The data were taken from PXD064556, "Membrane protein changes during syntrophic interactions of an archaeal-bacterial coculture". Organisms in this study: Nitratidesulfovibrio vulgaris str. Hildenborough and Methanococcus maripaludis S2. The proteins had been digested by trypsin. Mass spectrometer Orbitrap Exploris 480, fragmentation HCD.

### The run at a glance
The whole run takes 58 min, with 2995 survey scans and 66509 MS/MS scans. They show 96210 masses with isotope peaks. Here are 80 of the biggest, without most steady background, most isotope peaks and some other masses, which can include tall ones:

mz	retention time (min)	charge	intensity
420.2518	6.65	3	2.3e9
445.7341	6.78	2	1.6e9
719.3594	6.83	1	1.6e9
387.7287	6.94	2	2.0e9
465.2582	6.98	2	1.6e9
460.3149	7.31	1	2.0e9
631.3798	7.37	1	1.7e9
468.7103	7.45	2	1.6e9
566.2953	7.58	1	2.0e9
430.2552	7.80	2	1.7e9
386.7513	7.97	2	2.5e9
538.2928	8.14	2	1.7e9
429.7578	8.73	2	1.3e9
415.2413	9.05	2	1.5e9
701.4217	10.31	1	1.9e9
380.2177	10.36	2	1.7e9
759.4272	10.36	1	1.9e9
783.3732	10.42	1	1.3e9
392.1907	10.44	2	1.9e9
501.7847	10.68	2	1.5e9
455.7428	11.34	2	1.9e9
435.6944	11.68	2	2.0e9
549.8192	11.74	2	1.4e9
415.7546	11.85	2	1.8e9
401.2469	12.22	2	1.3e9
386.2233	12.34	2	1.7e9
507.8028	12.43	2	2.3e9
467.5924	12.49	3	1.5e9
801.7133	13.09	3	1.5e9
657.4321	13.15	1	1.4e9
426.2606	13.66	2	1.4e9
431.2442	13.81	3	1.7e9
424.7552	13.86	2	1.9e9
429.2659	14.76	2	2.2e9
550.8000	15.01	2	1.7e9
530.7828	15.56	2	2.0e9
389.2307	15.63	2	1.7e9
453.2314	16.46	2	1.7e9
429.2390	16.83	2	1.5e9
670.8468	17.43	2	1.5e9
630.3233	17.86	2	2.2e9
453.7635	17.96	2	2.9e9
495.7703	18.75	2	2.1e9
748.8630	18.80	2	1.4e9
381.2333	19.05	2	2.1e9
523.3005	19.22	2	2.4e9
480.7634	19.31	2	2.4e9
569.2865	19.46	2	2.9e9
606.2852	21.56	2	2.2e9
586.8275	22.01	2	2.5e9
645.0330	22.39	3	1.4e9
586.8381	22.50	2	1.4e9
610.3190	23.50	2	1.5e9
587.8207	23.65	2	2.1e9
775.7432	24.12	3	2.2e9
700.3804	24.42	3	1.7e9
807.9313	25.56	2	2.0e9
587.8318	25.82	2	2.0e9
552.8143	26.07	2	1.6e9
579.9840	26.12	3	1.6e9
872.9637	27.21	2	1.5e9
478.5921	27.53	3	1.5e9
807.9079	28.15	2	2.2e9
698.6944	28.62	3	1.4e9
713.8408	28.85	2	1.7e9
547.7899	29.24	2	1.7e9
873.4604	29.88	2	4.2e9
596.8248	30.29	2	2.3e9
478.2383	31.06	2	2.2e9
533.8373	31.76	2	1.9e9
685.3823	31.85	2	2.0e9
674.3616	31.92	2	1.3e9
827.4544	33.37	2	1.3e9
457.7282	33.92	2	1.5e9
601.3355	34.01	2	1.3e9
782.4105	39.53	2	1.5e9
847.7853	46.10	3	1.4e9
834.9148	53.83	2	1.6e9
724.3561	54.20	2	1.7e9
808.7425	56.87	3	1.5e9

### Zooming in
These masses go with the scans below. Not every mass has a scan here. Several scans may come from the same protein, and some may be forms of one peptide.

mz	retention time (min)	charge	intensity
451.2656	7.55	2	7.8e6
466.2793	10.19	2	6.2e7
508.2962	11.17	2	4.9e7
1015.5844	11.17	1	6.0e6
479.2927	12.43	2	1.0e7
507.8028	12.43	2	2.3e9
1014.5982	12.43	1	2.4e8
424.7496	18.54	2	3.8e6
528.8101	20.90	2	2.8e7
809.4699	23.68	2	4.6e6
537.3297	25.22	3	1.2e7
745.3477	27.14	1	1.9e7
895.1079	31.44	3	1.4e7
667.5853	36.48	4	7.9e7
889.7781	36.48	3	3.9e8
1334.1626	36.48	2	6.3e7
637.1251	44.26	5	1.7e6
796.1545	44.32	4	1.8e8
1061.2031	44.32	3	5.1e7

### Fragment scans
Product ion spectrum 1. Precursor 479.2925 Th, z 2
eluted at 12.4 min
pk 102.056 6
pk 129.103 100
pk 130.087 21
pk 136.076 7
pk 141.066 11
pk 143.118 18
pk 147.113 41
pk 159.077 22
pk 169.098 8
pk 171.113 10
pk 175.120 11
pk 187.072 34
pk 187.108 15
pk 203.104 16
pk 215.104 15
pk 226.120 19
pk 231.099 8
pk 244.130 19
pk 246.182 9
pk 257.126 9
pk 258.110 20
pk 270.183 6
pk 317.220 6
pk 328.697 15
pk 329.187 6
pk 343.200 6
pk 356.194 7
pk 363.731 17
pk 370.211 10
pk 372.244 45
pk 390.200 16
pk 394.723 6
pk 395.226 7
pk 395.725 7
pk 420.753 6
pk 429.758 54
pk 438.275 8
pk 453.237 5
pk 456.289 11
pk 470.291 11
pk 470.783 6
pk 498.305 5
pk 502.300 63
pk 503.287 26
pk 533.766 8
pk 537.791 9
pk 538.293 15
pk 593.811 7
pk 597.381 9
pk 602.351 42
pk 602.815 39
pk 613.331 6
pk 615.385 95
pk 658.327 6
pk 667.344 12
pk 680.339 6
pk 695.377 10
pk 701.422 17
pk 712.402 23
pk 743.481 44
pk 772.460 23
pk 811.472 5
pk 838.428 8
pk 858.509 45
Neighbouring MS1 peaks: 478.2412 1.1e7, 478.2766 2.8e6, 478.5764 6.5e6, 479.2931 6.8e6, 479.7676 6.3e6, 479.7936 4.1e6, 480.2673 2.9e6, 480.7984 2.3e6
Hits:
  VDKLANAVK - 99%
Protein: Chaperonin GroEL (groEL, Q72AL6, Nitratidesulfovibrio vulgaris)
Peaks accounted for:
y1-H2O 129.103
y6 615.385
y5 502.300
y8^2 429.758
y8 858.509
y7^2 372.244
y7 743.481
y1 147.113
b7 712.402
y1-NH3 130.087
internal DK 244.130
internal AV-CO 143.118
y7-NH3^2 363.731
a2 187.108
b2 215.104
parent-H2O^2 470.291
internal AV 171.113
internal LANA 370.211
b7-NH3 695.377
internal ANA 257.126
y2 246.182
b4-H2O 438.275
internal ANAV 356.194
y8-H2O^2 420.753
parent-NH3^2 470.783
b3 343.200
y3 317.220
b8 811.472

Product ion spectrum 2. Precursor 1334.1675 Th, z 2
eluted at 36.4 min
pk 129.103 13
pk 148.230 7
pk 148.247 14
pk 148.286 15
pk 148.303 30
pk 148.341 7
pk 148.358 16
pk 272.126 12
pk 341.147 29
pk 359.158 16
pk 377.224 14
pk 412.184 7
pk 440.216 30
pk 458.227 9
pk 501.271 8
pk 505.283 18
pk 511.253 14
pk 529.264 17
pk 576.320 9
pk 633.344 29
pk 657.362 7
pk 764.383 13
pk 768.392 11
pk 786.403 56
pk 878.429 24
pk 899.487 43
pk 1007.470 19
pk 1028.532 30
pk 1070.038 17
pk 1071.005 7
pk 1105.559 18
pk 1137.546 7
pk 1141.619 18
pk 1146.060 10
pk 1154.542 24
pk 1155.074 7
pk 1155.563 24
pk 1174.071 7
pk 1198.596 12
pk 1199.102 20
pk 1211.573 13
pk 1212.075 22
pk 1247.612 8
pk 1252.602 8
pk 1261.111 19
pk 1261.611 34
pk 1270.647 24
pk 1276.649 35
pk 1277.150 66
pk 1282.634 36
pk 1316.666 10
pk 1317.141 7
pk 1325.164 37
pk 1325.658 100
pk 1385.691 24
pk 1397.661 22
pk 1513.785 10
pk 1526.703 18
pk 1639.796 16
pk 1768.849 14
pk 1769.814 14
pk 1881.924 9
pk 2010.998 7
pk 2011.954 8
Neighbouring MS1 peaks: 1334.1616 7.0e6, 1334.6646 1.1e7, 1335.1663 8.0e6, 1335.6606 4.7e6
Hits:
  DGVSVAKEIELEDKFENMGAQMVK - 99%
Protein: Chaperonin GroEL (groEL, Q72AL6, Nitratidesulfovibrio vulgaris)
Peaks accounted for:
parent-NH3^2 1325.658
y23^2 13C 1277.150
b8 786.403
b9 899.487
parent-H2O^2 1325.164
y11 1282.634
y23^2 1276.649
b23^2 13C 1261.611
b10 1028.532
b5-H2O 440.216
y6 633.344
b4-H2O 341.147
y8 878.429
y10 1154.542
b13 1385.691
b12 1270.647
b22^2 13C 1212.075
y12 1397.661
y21^2 13C 1199.102
b23^2 1261.111
y9 1007.470
y19^2 1105.559
y13 1526.703
b11 1141.619
y4 505.283
y18^2 1070.038
b6 529.264
y14 1639.796
b4 359.158
b6-H2O 511.253
y3 377.224
y15 1768.849
y1-H2O 129.103
y7 764.383
b22^2 1211.573
y21^2 1198.596
b3 272.126
b8-H2O 768.392
b14 1513.785
b21^2 1146.060
y16 1881.924
y5 576.320
b5 458.227
b23-NH3^2 1252.602
a6 501.271
y20^2 1155.074
b7 657.362
b21-NH3^2 1137.546

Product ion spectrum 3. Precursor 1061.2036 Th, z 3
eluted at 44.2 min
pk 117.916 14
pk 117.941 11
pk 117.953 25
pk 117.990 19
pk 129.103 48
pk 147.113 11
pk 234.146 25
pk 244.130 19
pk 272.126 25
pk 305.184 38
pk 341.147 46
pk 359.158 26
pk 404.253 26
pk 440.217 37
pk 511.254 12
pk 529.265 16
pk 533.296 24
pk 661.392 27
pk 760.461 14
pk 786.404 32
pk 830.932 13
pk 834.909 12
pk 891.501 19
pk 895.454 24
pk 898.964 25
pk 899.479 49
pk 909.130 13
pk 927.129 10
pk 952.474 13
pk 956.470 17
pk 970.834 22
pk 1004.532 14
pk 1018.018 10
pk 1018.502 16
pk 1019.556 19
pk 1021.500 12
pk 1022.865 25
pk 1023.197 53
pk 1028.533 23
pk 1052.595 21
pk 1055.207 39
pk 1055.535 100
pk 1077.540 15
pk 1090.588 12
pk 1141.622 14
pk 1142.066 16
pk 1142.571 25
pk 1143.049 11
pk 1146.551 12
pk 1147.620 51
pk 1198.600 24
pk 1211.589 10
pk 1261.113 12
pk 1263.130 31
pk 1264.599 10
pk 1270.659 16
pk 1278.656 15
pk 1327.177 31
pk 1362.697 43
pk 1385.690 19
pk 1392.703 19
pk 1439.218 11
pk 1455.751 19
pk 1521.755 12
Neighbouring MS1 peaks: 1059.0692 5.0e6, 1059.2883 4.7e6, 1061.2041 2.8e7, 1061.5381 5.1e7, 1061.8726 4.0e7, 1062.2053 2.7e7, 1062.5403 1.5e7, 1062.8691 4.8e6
Compared with scan 2, this peptide measures about 514.27 Da heavier. Shared peaks include scan 2's b8, b9, b10, b11, b12, b13, b22^2 and b23^2. Moved by the same mass: that scan's y3 to 891.501 (y8 here), y4 to 1019.556 (y9 here), y5 to 1090.588 (y10 here), y6 to 1147.620 (y11 here), y7 to 1278.656 (y12 here).
Hits:
  DGVSVAKEIELEDKFENMGAQMVKEVASK - 99%
Protein: Chaperonin GroEL (groEL, Q72AL6, Nitratidesulfovibrio vulgaris)
Peaks accounted for:
parent-NH3^3 1055.535
y28^3 13C 1023.197
y11 1147.620
b9 899.479
y1-H2O 129.103
b4-H2O 341.147
y24^2 1362.697
parent-H2O^3 1055.207
y3 305.184
b5-H2O 440.217
b8 786.404
y23^2 1327.177
y22^2 1263.130
y6 661.392
y4 404.253
b4 359.158
y20^2 13C 1142.571
y16^2 898.964
y2 234.146
y28^3 1022.865
b3 272.126
y5 533.296
b16^2 895.454
y21^2 1198.600
b10 1028.533
y26^3 970.834
y9 1019.556
y26^2 1455.751
y13 1392.703
b13 1385.690
a3 244.130
y8 891.501
y17^2 956.470
b12 1270.659
b6 529.265
y20^2 1142.066
y19^2 1077.540
y12 1278.656
y7 760.461
b11 1141.622
b15^2 830.932
b17^2 952.474
y10 1090.588
b6-H2O 511.254
y15^2 834.909
y14 1521.755
b23^2 1261.113
b26^2 1439.218
y1 147.113
b22^2 1211.589

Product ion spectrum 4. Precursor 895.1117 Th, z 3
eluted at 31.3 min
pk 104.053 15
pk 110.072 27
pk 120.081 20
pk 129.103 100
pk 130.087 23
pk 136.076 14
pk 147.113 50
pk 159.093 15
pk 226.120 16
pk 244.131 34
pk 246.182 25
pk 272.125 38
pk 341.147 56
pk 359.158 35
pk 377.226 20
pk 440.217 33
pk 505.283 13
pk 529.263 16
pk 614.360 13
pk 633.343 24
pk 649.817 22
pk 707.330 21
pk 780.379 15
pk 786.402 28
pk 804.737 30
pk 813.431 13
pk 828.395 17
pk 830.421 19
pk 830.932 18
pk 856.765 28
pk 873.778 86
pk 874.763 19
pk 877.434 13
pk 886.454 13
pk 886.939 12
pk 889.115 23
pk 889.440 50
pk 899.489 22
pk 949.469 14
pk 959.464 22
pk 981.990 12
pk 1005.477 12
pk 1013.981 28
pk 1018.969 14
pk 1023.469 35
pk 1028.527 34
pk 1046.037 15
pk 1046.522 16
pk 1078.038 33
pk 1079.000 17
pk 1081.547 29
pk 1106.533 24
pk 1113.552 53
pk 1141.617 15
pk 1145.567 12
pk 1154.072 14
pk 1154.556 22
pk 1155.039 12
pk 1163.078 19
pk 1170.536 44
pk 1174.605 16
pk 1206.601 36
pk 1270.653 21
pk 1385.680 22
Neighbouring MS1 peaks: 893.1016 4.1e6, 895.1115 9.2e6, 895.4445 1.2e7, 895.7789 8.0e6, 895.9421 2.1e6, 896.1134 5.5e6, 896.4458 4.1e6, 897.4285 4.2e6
Against scan 2, this peptide measures about 15.99 Da heavier. The peaks in common include that scan's b9, b10, b11, b12, b13, y3, y4 and y6. Moved by the same mass, divided by the ion's charge: scan 2's y7 to 780.379, y9 to 1023.469, y10 to 1170.536, y18^2 to 1078.038, y19^2 to 1113.552.
Hits:
  DGVSVAKEIELEDKFENM[+15.9949]GAQMVK - 99%
Protein: Chaperonin GroEL (groEL, Q72AL6, Nitratidesulfovibrio vulgaris)
Peaks accounted for:
y1-H2O 129.103
parent-CH4SO^3 873.778
b4-H2O 341.147
y19^2 1113.552
parent-NH3^3 889.440
y1 147.113
y10 1170.536
b3 272.125
y21^2 1206.601
y9 1023.469
b4 359.158
a3 244.131
b10 1028.527
y18^2 1078.038
b5-H2O 440.217
y21^3 804.737
y19-CH4SO^2 1081.547
b8 786.402
y23^3 856.765
y17^2 1013.981
y2 246.182
y10-CH4SO 1106.533
y6 633.343
y1-NH3 130.087
parent-H2O^3 889.115
b9 899.489
y20-NH3^2 1154.556
y11^2 649.817
y9-CH4SO 959.464
b13 1385.680
b12 1270.653
y12^2 707.330
imm F 120.081
y3 377.226
y20^2 1163.078
y8-CH4SO 830.421
b15^2 830.932
y14^2 828.395
y21-CH4SO^2 1174.605
b6 529.263
y7 780.379
b11 1141.617
imm M 104.053
y18-CH4SO^2 1046.037
y20-H2O^2 1154.072
y16^2 949.469
y4 505.283
b16-H2O^2 886.454
y17-NH3^2 1005.477
b16-NH3^2 886.939

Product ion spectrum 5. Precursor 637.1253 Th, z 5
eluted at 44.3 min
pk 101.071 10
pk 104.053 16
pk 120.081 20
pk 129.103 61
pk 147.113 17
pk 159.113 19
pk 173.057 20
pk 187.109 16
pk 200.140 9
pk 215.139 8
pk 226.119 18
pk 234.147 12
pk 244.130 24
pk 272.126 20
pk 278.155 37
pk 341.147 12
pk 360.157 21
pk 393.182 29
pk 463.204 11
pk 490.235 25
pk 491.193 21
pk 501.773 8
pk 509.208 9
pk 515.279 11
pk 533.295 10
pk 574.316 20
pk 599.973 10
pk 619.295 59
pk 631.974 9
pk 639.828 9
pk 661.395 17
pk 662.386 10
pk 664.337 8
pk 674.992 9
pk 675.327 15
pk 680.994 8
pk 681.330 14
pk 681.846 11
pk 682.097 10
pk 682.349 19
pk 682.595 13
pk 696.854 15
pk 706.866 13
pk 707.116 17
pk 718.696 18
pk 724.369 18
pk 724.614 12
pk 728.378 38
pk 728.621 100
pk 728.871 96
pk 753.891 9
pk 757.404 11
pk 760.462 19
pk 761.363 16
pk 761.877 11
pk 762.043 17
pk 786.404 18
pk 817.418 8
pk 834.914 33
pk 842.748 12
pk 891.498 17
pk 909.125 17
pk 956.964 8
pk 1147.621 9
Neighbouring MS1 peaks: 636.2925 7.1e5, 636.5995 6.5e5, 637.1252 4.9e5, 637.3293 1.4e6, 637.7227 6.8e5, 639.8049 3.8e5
The same neutral mass as scan 3, at another charge and at about the same time. The peaks in common include that scan's y1, y2, y5, y6, y7, y8, y11 and y15^2.
Hits:
  DGVSVAKEIELEDKFENMGAQMVKEVASK - 99%
Protein: Chaperonin GroEL (groEL, Q72AL6, Nitratidesulfovibrio vulgaris)
Peaks accounted for:
y1-H2O 129.103
y15^2 834.914
a3 244.130
b3 272.126
imm F 120.081
y11^2 574.316
b2 173.057
y7 760.462
y19^3 718.696
b8 786.404
y8 891.498
y6 661.395
y1 147.113
imm M 104.053
y13^2 696.854
y18^3 13C 681.330
y2 234.147
b4-H2O 341.147
b14^2 757.404
y5-H2O 515.279
imm Q 101.071
y5 533.295
y12^2 639.828
y11 1147.621
y18^3 680.994
y9-NH3^2 501.773

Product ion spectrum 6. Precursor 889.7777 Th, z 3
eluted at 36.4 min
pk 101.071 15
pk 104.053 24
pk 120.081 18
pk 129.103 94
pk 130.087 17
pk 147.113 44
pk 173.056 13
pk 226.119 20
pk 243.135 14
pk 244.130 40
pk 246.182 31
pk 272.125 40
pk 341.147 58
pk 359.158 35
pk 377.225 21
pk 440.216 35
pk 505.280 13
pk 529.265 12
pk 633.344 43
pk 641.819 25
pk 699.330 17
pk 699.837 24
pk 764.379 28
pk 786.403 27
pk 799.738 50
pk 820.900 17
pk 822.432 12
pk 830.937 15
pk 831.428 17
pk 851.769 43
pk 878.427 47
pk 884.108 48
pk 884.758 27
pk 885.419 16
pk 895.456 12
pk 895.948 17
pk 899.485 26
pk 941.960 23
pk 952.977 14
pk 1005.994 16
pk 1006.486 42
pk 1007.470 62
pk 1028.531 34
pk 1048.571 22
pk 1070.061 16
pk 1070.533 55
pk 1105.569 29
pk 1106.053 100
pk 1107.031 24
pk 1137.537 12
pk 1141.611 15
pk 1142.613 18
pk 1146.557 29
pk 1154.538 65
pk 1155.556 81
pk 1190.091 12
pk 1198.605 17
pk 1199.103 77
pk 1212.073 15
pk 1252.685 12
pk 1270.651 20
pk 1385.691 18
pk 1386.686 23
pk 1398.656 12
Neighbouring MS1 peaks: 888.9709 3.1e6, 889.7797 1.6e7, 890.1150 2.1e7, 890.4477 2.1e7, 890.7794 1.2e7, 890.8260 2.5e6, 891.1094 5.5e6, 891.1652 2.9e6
Same neutral mass as scan 2, at another charge and at about the same time. Recurring here: that scan's y3, y4, y6, y7, y8, y9, y10 and y21^2.
Hits:
  DGVSVAKEIELEDKFENMGAQMVK - 99%
Protein: Chaperonin GroEL (groEL, Q72AL6, Nitratidesulfovibrio vulgaris)
Peaks accounted for:
y1-H2O 129.103
y10 1154.538
y9 1007.470
b4-H2O 341.147
parent-NH3^3 884.108
y8 878.427
y1 147.113
y6 633.344
b3 272.125
a3 244.130
b4 359.158
b5-H2O 440.216
b10 1028.531
y2 246.182
y20-NH3^2 1146.557
y7 764.379
b8 786.403
b9 899.485
y11^2 641.819
y12^2 13C 699.837
imm M 104.053
b13 13C 1386.686
y3 377.225
b12 1270.651
b13 1385.691
b11 13C 1142.613
imm F 120.081
y12^2 699.330
y21^2 1198.605
y1-NH3 130.087
y17^2 1005.994
b11 1141.611
b15^2 830.937
imm Q 101.071
internal EI 243.135
y4 505.280
b2 173.056
y21-NH3^2 1190.091
b21-NH3^2 1137.537
b16^2 895.456
b6 529.265

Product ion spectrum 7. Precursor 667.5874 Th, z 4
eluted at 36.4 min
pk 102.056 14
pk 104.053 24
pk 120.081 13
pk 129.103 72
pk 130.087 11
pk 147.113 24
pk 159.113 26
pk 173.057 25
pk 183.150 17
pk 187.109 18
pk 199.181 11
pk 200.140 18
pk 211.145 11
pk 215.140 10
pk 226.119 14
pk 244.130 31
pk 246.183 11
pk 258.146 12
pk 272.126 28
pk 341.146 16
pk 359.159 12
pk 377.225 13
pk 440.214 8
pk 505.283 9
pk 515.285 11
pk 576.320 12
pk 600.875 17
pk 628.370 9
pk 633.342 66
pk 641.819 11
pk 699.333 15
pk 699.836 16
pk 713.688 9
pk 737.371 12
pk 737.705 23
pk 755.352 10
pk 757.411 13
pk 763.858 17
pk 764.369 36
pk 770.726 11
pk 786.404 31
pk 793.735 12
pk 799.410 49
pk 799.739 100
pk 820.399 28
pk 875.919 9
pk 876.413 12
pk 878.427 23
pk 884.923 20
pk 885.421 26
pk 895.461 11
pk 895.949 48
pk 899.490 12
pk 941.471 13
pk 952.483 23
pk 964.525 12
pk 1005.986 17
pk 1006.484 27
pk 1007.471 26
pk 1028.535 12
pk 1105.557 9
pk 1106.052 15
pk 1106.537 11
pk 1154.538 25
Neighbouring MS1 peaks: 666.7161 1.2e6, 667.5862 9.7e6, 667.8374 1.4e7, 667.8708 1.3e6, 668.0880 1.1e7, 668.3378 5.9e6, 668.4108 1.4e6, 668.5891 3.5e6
The same neutral mass as scan 2, in a different charge state and at about the same time. Shared peaks include scan 2's y3, y4, y5, y6, y8, y9, y10 and y19^2.
Hits:
  DGVSVAKEIELEDKFENMGAQMVK - 99%
Protein: Chaperonin GroEL (groEL, Q72AL6, Nitratidesulfovibrio vulgaris)
Peaks accounted for:
y21^3 13C 799.739
y1-H2O 129.103
y6 633.342
y21^3 799.410
b8 786.404
a3 244.130
y14^2 820.399
b3 272.126
y17^2 13C 1006.484
y15^2 13C 885.421
y9 1007.471
internal VS-CO 159.113
b2 173.057
y10 1154.538
imm M 104.053
y1 147.113
b17^2 952.483
y19^3 13C 737.705
y8 878.427
y15^2 884.923
internal VS 187.109
internal AK 200.140
y17^2 1005.986
y13^2 763.858
b4-H2O 341.146
y12^2 13C 699.836
y12^2 699.333
y19^2 13C 1106.052
imm E 102.056
y16^2 941.471
y3 377.225
imm F 120.081
y19^3 737.371
y15-NH3^2 876.413
b9 899.490
y5 576.320
b10 1028.535
b4 359.159
internal KE 258.146
y2 246.183
y1-NH3 130.087
y11^2 641.819
y4 505.283
y18^3 713.688
y19^2 1105.557
y15-H2O^2 875.919
b5-H2O 440.214

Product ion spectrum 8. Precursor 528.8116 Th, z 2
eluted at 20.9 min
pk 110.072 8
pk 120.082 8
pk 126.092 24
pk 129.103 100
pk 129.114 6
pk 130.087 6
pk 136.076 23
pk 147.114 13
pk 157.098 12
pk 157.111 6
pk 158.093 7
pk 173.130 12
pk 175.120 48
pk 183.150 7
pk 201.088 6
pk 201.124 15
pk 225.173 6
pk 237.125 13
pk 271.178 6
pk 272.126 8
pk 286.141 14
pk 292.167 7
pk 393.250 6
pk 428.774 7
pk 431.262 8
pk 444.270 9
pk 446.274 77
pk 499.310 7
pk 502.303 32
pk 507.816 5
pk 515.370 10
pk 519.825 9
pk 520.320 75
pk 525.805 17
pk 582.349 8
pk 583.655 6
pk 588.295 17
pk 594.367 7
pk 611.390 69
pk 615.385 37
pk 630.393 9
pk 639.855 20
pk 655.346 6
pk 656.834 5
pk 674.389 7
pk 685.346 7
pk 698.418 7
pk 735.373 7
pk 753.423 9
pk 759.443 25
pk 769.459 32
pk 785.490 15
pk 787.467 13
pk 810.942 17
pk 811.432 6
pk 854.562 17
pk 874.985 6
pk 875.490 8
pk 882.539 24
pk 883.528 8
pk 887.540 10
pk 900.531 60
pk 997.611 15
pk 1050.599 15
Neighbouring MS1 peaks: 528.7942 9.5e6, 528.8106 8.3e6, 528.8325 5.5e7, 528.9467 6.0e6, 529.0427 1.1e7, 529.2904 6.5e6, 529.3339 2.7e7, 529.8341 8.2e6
Compared with scan 1, the neutral mass is about 99.04 Da heavier. The peaks in common include scan 1's y1, y5 and y6. Moved by the same mass: scan 1's b7 to 811.432 (b8 here).
Hits:
  GVDK[+42.0106]LANAVK - 99%
Protein: Chaperonin GroEL (groEL, Q72AL6, Nitratidesulfovibrio vulgaris)
Peaks accounted for:
a2 129.103
y8 900.531
y6 615.385
y5 502.303
imm K(ac)-NH3 126.092
y7 785.490
y1 147.114
b2 157.098
y4 431.262
b3 272.126
b8 811.432
y7^2 393.250
y1-NH3 130.087
Apparently also in the isolation window: VTYKDAGVDIYKEDKVIR/4 at m/z 528.79, with y1 175.120, b2 201.124, y4 515.370, y5 630.393, b7 735.373, y6 759.443, y7 887.540, y8 1050.599

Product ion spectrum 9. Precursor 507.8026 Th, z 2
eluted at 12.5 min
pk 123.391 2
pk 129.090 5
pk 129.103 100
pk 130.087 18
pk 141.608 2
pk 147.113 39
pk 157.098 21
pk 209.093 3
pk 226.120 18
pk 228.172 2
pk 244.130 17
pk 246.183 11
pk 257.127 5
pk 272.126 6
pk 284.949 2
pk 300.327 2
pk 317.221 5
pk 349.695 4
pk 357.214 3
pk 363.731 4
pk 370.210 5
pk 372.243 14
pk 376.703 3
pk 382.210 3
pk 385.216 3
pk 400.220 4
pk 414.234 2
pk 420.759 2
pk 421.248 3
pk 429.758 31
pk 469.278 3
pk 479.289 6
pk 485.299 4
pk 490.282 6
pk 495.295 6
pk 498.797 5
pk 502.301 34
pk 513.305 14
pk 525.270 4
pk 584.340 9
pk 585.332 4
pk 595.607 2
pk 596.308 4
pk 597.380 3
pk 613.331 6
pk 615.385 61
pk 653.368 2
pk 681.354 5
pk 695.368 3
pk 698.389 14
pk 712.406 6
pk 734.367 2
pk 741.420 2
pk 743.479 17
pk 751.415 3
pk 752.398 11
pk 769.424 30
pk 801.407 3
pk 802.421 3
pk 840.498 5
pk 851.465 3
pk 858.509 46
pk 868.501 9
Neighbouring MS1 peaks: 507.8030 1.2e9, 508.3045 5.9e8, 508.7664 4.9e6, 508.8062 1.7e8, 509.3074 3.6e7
Compared with scan 8, this peptide measures about 42.02 Da lighter. Shared peaks include that scan's b2, b3, y1, y5 and y6. Shifted by that mass, divided by the ion's charge: that scan's b8 to 769.424, y7 to 743.479, y7^2 to 372.243, y8 to 858.509.
Hits:
  GVDKLANAVK - 99%
Protein: Chaperonin GroEL (groEL, Q72AL6, Nitratidesulfovibrio vulgaris)
Peaks accounted for:
a2 129.103
y6 615.385
y8 858.509
y1 147.113
y5 502.301
y8^2 429.758
b8 769.424
b2 157.098
y1-NH3 130.087
a3 244.130
y7 743.479
b7 698.389
y7^2 372.243
b5 513.305
y2 246.183
b8-NH3 752.398
b9 868.501
b6 584.340
b5-H2O 495.295
y9^2 479.289
b3 272.126
parent-H2O^2 498.797
internal LANA 370.210
internal ANA 257.127
y8-H2O 840.498
y3 317.221
b7-NH3 681.354
b7^2 349.695
b4 400.220
y7-NH3^2 363.731
b8-H2O 751.415
internal DKL 357.214
b8^2 385.216
y8-NH3^2 421.248
b8-NH3^2 376.703
b9-NH3 851.465
b4-H2O 382.210
y4-NH3 414.234
y2-H2O 228.172

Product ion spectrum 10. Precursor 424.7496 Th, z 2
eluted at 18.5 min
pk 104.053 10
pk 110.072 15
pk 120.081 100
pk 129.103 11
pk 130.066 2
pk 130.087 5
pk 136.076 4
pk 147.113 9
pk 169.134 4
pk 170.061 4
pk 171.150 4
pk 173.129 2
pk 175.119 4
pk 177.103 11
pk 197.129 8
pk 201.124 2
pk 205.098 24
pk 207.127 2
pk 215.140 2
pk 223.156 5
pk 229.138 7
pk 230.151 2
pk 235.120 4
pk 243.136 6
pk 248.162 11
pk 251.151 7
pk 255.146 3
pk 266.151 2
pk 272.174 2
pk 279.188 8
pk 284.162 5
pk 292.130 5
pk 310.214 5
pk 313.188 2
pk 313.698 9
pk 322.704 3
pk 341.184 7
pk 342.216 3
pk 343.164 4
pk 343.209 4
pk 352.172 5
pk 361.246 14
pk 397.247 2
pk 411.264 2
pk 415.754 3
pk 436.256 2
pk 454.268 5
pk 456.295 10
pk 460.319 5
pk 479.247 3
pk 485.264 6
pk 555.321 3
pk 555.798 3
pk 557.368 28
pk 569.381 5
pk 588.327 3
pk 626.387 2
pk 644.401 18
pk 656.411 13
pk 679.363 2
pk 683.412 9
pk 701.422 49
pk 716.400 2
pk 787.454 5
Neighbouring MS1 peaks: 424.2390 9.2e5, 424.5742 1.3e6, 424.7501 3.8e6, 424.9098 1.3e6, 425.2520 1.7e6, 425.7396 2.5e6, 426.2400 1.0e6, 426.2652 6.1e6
Hits:
  FGSPVITK - 99%
Protein: Chaperonin GroEL (groEL, Q72AL6, Nitratidesulfovibrio vulgaris)
Peaks accounted for:
imm F 120.081
y7 701.422
y5 557.368
b2 205.098
y6 644.401
y3 361.246
y2 248.162
y1-H2O 129.103
a2 177.103
y7-H2O 683.412
y6-H2O^2 313.698
y1 147.113
y5^2 279.188
internal PV 197.129
internal GSPV 341.184
y1-NH3 130.087
b3 292.130
y4 460.319
internal SPV 284.162
internal PVI 310.214
internal PV-CO 169.134
y6^2 322.704
internal PVIT 411.264
internal SPVI 397.247
y2-H2O 230.151
internal IT 215.140
internal SPV-H2O 266.151
y6-H2O 626.387

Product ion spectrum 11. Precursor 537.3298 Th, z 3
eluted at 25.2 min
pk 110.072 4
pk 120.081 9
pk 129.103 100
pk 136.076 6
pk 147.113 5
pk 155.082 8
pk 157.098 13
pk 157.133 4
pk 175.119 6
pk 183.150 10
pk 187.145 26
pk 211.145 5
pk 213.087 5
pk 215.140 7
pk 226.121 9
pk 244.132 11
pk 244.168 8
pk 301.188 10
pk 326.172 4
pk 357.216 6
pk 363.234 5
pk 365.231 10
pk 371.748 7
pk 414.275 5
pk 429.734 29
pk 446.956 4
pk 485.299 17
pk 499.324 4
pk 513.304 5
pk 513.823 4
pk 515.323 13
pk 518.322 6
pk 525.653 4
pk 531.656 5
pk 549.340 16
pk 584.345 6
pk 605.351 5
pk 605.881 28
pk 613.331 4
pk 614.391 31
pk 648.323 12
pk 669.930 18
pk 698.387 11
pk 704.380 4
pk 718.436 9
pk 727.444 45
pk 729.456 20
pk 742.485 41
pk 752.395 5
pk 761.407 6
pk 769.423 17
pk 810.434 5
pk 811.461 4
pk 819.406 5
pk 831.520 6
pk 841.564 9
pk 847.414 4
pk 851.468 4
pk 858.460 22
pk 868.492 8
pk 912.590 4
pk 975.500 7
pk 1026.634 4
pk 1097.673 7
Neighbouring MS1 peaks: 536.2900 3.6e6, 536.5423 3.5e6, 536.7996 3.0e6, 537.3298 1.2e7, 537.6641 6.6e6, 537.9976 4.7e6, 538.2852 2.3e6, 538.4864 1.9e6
Relative to scan 9, the neutral mass is about 595.38 Da heavier. The peaks in common include that scan's b2, b5, b6, b7, b8, b9 and y1. Shifted by that mass, divided by the ion's charge: scan 9's y3 to 912.590 (y9 here), y5 to 1097.673 (y11 here), y7^2 to 669.930 (y13^2 here), y8^2 to 727.444 (y14^2 here).
Hits:
  GVDKLANAVKVTLGPK - 99%
Protein: Chaperonin GroEL (groEL, Q72AL6, Nitratidesulfovibrio vulgaris)
Peaks accounted for:
a2 129.103
y14^2 727.444
y7 742.485
y6 614.391
y12^2 605.881
internal TL-CO 187.145
y13^2 669.930
b8 769.423
y14^3 485.299
y11^2 549.340
y5 515.323
b2 157.098
a3 244.132
b7 698.387
y3 301.188
y14-H2O^2 718.436
b9 868.492
y2 244.168
internal GP 155.082
internal TL 215.140
y7^2 371.748
y11 1097.673
b6 584.345
y15^3 518.322
internal DKL 357.216
y7-NH3^2 363.234
b8-NH3 752.395
parent-NH3^3 531.656
y4 414.275
b5 513.304
y1 147.113
y10 1026.634
b9-NH3 851.468
y10^2 513.823
y13^3 446.956
y9 912.590

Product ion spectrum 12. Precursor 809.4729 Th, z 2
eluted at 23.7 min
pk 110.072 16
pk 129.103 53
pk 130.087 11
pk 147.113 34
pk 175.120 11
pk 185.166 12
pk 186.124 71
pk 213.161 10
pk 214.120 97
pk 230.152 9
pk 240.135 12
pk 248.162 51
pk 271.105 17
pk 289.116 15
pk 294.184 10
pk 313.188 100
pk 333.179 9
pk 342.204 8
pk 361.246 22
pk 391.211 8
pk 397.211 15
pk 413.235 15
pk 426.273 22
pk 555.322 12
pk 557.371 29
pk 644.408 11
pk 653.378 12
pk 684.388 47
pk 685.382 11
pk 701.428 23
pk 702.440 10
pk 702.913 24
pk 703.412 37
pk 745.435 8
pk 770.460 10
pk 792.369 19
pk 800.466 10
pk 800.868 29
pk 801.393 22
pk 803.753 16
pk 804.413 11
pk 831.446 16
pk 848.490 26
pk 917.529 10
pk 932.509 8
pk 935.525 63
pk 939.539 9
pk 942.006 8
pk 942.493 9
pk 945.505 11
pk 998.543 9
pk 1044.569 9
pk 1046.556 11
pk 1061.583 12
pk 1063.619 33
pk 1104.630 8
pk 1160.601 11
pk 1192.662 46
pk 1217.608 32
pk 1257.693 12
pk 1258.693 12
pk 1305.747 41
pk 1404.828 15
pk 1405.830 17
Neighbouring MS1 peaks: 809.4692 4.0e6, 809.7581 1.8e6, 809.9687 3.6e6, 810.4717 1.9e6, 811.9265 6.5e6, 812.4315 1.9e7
Relative to scan 10, the neutral mass is about 769.45 Da heavier. Shared peaks include that scan's y1, y2, y3, y5 and y7.
Hits:
  NVVIEKSFGSPVITK - 99%
Protein: Chaperonin GroEL (groEL, Q72AL6, Nitratidesulfovibrio vulgaris)
Peaks accounted for:
b3 313.188
b2 214.120
a2 186.124
y9 935.525
y1-H2O 129.103
y2 248.162
y11 1192.662
y12 1305.747
y13^2 13C 703.412
y1 147.113
y10 1063.619
y5 557.371
y8 848.490
y13^2 702.913
y7 701.428
y3 361.246
b4 426.273
y13 13C 1405.830
y13 1404.828
y12^2 653.378
b5 555.322
internal VI-CO 185.166
b12 13C 1258.693
b12 1257.693
y1-NH3 130.087
parent-H2O^2 800.466
internal VI 213.161
y2-H2O 230.152
internal VIE 342.204
Apparently also in the isolation window: SGGSIGNNTFPGHVFK/2 at m/z 809.90, with b4 289.116, y2 294.184, y6 684.388, y8 932.509, y11 1217.608

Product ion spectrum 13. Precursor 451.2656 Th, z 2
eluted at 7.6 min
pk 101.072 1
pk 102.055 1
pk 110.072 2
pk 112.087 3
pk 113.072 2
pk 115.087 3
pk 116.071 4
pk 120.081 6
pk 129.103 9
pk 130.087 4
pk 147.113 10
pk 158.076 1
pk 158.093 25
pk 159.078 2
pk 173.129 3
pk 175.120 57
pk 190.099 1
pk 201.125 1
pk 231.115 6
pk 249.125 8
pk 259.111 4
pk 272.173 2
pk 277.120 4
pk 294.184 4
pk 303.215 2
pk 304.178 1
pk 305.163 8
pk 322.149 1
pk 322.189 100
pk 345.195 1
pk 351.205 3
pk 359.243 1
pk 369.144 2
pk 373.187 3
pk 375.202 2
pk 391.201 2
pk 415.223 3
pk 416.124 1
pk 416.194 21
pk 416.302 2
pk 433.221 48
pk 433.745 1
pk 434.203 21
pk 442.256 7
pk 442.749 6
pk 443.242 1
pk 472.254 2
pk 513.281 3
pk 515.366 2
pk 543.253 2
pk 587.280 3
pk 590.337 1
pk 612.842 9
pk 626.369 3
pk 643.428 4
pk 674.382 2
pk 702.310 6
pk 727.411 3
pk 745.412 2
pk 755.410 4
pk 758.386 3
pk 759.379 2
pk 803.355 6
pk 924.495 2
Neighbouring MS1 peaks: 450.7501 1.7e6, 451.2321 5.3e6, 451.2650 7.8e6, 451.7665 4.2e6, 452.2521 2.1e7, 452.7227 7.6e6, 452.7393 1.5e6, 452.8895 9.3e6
Hits:
  EEQVLRK - 80%
Peaks accounted for:
y1 147.113
y1-H2O 129.103
parent-H2O^2 442.256
parent-NH3^2 442.749
b6 755.410
y1-NH3 130.087
y5 643.428
imm R-NH3 112.087
a6 727.411
y3 416.302
y4 515.366
b3-H2O 369.144
y2 303.215
a1 102.055
imm Q 101.072

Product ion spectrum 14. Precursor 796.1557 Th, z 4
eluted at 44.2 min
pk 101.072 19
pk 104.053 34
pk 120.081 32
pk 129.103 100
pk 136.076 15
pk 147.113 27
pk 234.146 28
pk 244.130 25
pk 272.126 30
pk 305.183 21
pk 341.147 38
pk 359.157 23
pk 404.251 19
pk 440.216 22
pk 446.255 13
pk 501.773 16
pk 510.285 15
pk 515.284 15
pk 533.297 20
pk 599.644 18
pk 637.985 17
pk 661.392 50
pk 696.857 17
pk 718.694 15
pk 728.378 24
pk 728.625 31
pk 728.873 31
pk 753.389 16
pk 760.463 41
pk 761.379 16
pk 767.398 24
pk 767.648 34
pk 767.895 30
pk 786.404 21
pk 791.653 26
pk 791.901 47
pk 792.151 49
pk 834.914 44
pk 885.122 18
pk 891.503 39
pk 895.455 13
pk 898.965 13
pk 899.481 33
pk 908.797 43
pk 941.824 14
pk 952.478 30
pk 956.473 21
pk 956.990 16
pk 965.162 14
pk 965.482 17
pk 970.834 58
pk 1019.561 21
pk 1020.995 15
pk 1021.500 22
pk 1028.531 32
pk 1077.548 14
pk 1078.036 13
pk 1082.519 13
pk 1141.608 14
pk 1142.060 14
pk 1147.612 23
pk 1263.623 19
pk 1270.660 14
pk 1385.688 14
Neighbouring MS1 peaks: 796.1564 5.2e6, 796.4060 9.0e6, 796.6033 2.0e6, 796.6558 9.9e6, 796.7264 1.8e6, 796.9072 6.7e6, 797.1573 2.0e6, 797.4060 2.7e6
The same neutral mass as scan 5, at another charge and at about the same time. The peaks in common include that scan's y5, y6, y7, y8, y11, y13^2, y15^2 and y19^3.
Hits:
  DGVSVAKEIELEDKFENMGAQMVKEVASK - 99%
Protein: Chaperonin GroEL (groEL, Q72AL6, Nitratidesulfovibrio vulgaris)
Peaks accounted for:
y1-H2O 129.103
y26^3 970.834
y6 661.392
parent-NH3^4 13C 792.151
parent-NH3^4 791.901
y15^2 834.914
y24^3 908.797
y7 760.463
y8 891.503
b4-H2O 341.147
imm M 104.053
y28^4 13C 767.648
b9 899.481
imm F 120.081
b10 1028.531
y26^4 13C 728.625
y26^4 13C2 728.873
b17^2 952.478
b3 272.126
y28^4 13C2 767.895
y2 234.146
y1 147.113
parent-H2O^4 791.653
a3 244.130
y26^4 728.378
y28^4 767.398
b4 359.157
y11 1147.612
y18^2 13C 1021.500
b5-H2O 440.216
y3 305.183
y17^2 956.473
y9 1019.561
b8 786.404
y5 533.297
imm Q 101.072
y4 404.251
y16^3 599.644
y23^3 885.122
y13^2 696.857
y17^3 637.985
y9-NH3^2 501.773
y14^2 761.379
y9^2 510.285
y5-H2O 515.284
y18^2 1020.995
y19^3 718.694
b11 1141.608
b12 1270.660
y20^2 1142.060
b13 1385.688
y25^3 941.824
y19^2 1077.548
b16^2 895.455
y16^2 898.965
y8^2 446.255

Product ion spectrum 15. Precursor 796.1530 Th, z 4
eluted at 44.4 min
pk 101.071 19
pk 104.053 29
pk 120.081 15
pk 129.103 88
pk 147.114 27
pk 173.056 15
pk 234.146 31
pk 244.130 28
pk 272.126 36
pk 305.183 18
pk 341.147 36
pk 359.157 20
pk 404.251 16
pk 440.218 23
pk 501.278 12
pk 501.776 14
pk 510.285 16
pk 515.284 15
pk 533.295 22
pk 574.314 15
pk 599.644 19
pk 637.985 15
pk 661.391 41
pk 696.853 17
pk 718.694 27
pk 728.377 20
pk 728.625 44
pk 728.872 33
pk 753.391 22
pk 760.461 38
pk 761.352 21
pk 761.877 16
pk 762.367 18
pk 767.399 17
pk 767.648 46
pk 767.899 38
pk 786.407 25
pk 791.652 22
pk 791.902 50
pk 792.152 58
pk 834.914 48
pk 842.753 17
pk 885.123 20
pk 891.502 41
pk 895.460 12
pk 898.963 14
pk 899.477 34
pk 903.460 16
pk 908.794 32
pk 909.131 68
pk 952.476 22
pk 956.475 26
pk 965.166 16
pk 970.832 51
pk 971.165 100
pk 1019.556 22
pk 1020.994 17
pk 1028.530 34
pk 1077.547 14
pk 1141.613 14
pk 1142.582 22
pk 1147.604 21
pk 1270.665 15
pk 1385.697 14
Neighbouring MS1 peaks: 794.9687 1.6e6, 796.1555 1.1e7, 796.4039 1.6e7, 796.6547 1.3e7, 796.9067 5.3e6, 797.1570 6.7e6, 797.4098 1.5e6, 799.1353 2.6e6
Same neutral mass as scan 3, in a different charge state and at about the same time. Recurring here: scan 3's y8, y9, y11, y15^2, y16^2, y17^2, y19^2 and y26^3.
Hits:
  DGVSVAKEIELEDKFENMGAQMVKEVASK - 99%
Protein: Chaperonin GroEL (groEL, Q72AL6, Nitratidesulfovibrio vulgaris)
Peaks accounted for:
y26^3 13C 971.165
y1-H2O 129.103
y24^3 13C 909.131
parent-NH3^4 13C 792.152
y26^3 970.832
parent-NH3^4 791.902
y15^2 834.914
y28^4 13C 767.648
y26^4 13C 728.625
y6 661.391
y8 891.502
y7 760.461
y28^4 13C2 767.899
b3 272.126
b4-H2O 341.147
b10 1028.530
b9 899.477
y26^4 13C2 728.872
y24^3 908.794
y2 234.146
imm M 104.053
a3 244.130
y1 147.114
y19^3 718.694
y17^2 956.475
b8 786.407
b5-H2O 440.218
b17^2 952.476
y9 1019.556
parent-H2O^4 791.652
y5 533.295
y11 1147.604
b4 359.157
y23^3 885.123
y26^4 728.377
imm Q 101.071
y16^3 599.644
y3 305.183
y13^2 696.853
y28^4 767.399
y18^2 1020.994
y4 404.251
y9^2 510.285
imm F 120.081
b12 1270.665
y17^3 637.985
y5-H2O 515.284
y11^2 574.314
b2 173.056
y16^2 898.963
y9-NH3^2 501.776
b13 1385.697
y19^2 1077.547
b11 1141.613
b16^2 895.460
y9-H2O^2 501.278

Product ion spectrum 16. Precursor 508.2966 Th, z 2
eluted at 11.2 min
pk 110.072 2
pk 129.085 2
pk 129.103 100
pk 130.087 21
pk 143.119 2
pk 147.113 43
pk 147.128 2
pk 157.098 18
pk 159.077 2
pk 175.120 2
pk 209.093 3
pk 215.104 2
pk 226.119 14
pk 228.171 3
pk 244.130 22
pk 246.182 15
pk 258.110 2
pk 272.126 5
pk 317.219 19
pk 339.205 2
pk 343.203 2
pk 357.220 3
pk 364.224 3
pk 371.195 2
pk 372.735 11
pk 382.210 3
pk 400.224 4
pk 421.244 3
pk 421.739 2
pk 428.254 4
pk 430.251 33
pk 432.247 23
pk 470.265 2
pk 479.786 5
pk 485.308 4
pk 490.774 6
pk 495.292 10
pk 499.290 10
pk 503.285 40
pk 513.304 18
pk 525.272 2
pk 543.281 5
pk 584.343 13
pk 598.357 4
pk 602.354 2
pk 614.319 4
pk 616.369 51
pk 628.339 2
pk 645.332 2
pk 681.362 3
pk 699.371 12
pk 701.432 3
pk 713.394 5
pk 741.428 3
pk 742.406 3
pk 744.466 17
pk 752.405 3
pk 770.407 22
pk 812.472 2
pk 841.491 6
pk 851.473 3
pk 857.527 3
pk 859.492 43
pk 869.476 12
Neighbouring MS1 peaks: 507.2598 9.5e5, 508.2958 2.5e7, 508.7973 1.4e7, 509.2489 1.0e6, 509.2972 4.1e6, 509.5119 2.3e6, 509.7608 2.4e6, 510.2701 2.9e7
Compared with scan 9, the neutral mass is about 0.99 Da heavier. Recurring here: that scan's b2, b3, b4, b5, b6, y1, y2 and y3. Shifted by that mass: that scan's b7 to 699.371, b8 to 770.407, b9 to 869.476, y5 to 503.285, y6 to 616.369.
Hits:
  GVDKLAN[+0.9840]AVK - 99%
Protein: Chaperonin GroEL (groEL, Q72AL6, Nitratidesulfovibrio vulgaris)
Peaks accounted for:
a2 129.103
y6 616.369
y8 859.492
y1 147.113
y5 503.285
y8^2 430.251
y4 432.247
a3 244.130
b8 770.407
y1-NH3 130.087
y3 317.219
b5 513.304
b2 157.098
y7 744.466
y2 246.182
b6 584.343
b7 699.371
b9 869.476
y7^2 372.735
parent-H2O^2 499.290
b5-H2O 495.292
y9^2 479.786
b3 272.126
a5 485.308
b4 400.224
internal DKLA 428.254
b7-H2O 681.362
b4-H2O 382.210
y7-NH3^2 364.224
y8-H2O^2 421.244
y2-H2O 228.171
b9-H2O 851.473
internal VD 215.104
internal LAN[+0.9840]A 371.195
y8-NH3^2 421.739
internal AN[+0.9840]A 258.110

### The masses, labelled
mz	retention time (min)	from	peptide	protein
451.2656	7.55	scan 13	EEQVLRK (uncertain)	-
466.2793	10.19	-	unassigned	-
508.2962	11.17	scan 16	GVDKLAN[+0.9840]AVK	groEL
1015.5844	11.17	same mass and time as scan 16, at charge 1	GVDKLAN[+0.9840]AVK	groEL
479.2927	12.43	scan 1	VDKLANAVK	groEL
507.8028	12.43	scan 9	GVDKLANAVK	groEL
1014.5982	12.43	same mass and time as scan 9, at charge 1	GVDKLANAVK	groEL
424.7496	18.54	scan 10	FGSPVITK	groEL
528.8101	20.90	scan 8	GVDK[+42.0106]LANAVK	groEL
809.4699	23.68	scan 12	NVVIEKSFGSPVITK	groEL
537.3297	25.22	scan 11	GVDKLANAVKVTLGPK	groEL
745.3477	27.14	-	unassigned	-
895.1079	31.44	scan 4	DGVSVAKEIELEDKFENM[+15.9949]GAQMVK	groEL
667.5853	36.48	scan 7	DGVSVAKEIELEDKFENMGAQMVK	groEL
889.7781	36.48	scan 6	DGVSVAKEIELEDKFENMGAQMVK	groEL
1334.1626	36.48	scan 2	DGVSVAKEIELEDKFENMGAQMVK	groEL
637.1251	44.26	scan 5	DGVSVAKEIELEDKFENMGAQMVKEVASK	groEL
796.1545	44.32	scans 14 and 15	DGVSVAKEIELEDKFENMGAQMVKEVASK	groEL
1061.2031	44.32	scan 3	DGVSVAKEIELEDKFENMGAQMVKEVASK	groEL

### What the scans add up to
- Scans 1, 2, 3, 4, 5, 6, 7, 8, 9, 10, 11, 12, 14, 15 and 16: 7 peptides of Chaperonin GroEL (groEL, Q72AL6, Nitratidesulfovibrio vulgaris). These scans cover residues 19-34 and 37-80 of its 547 residues.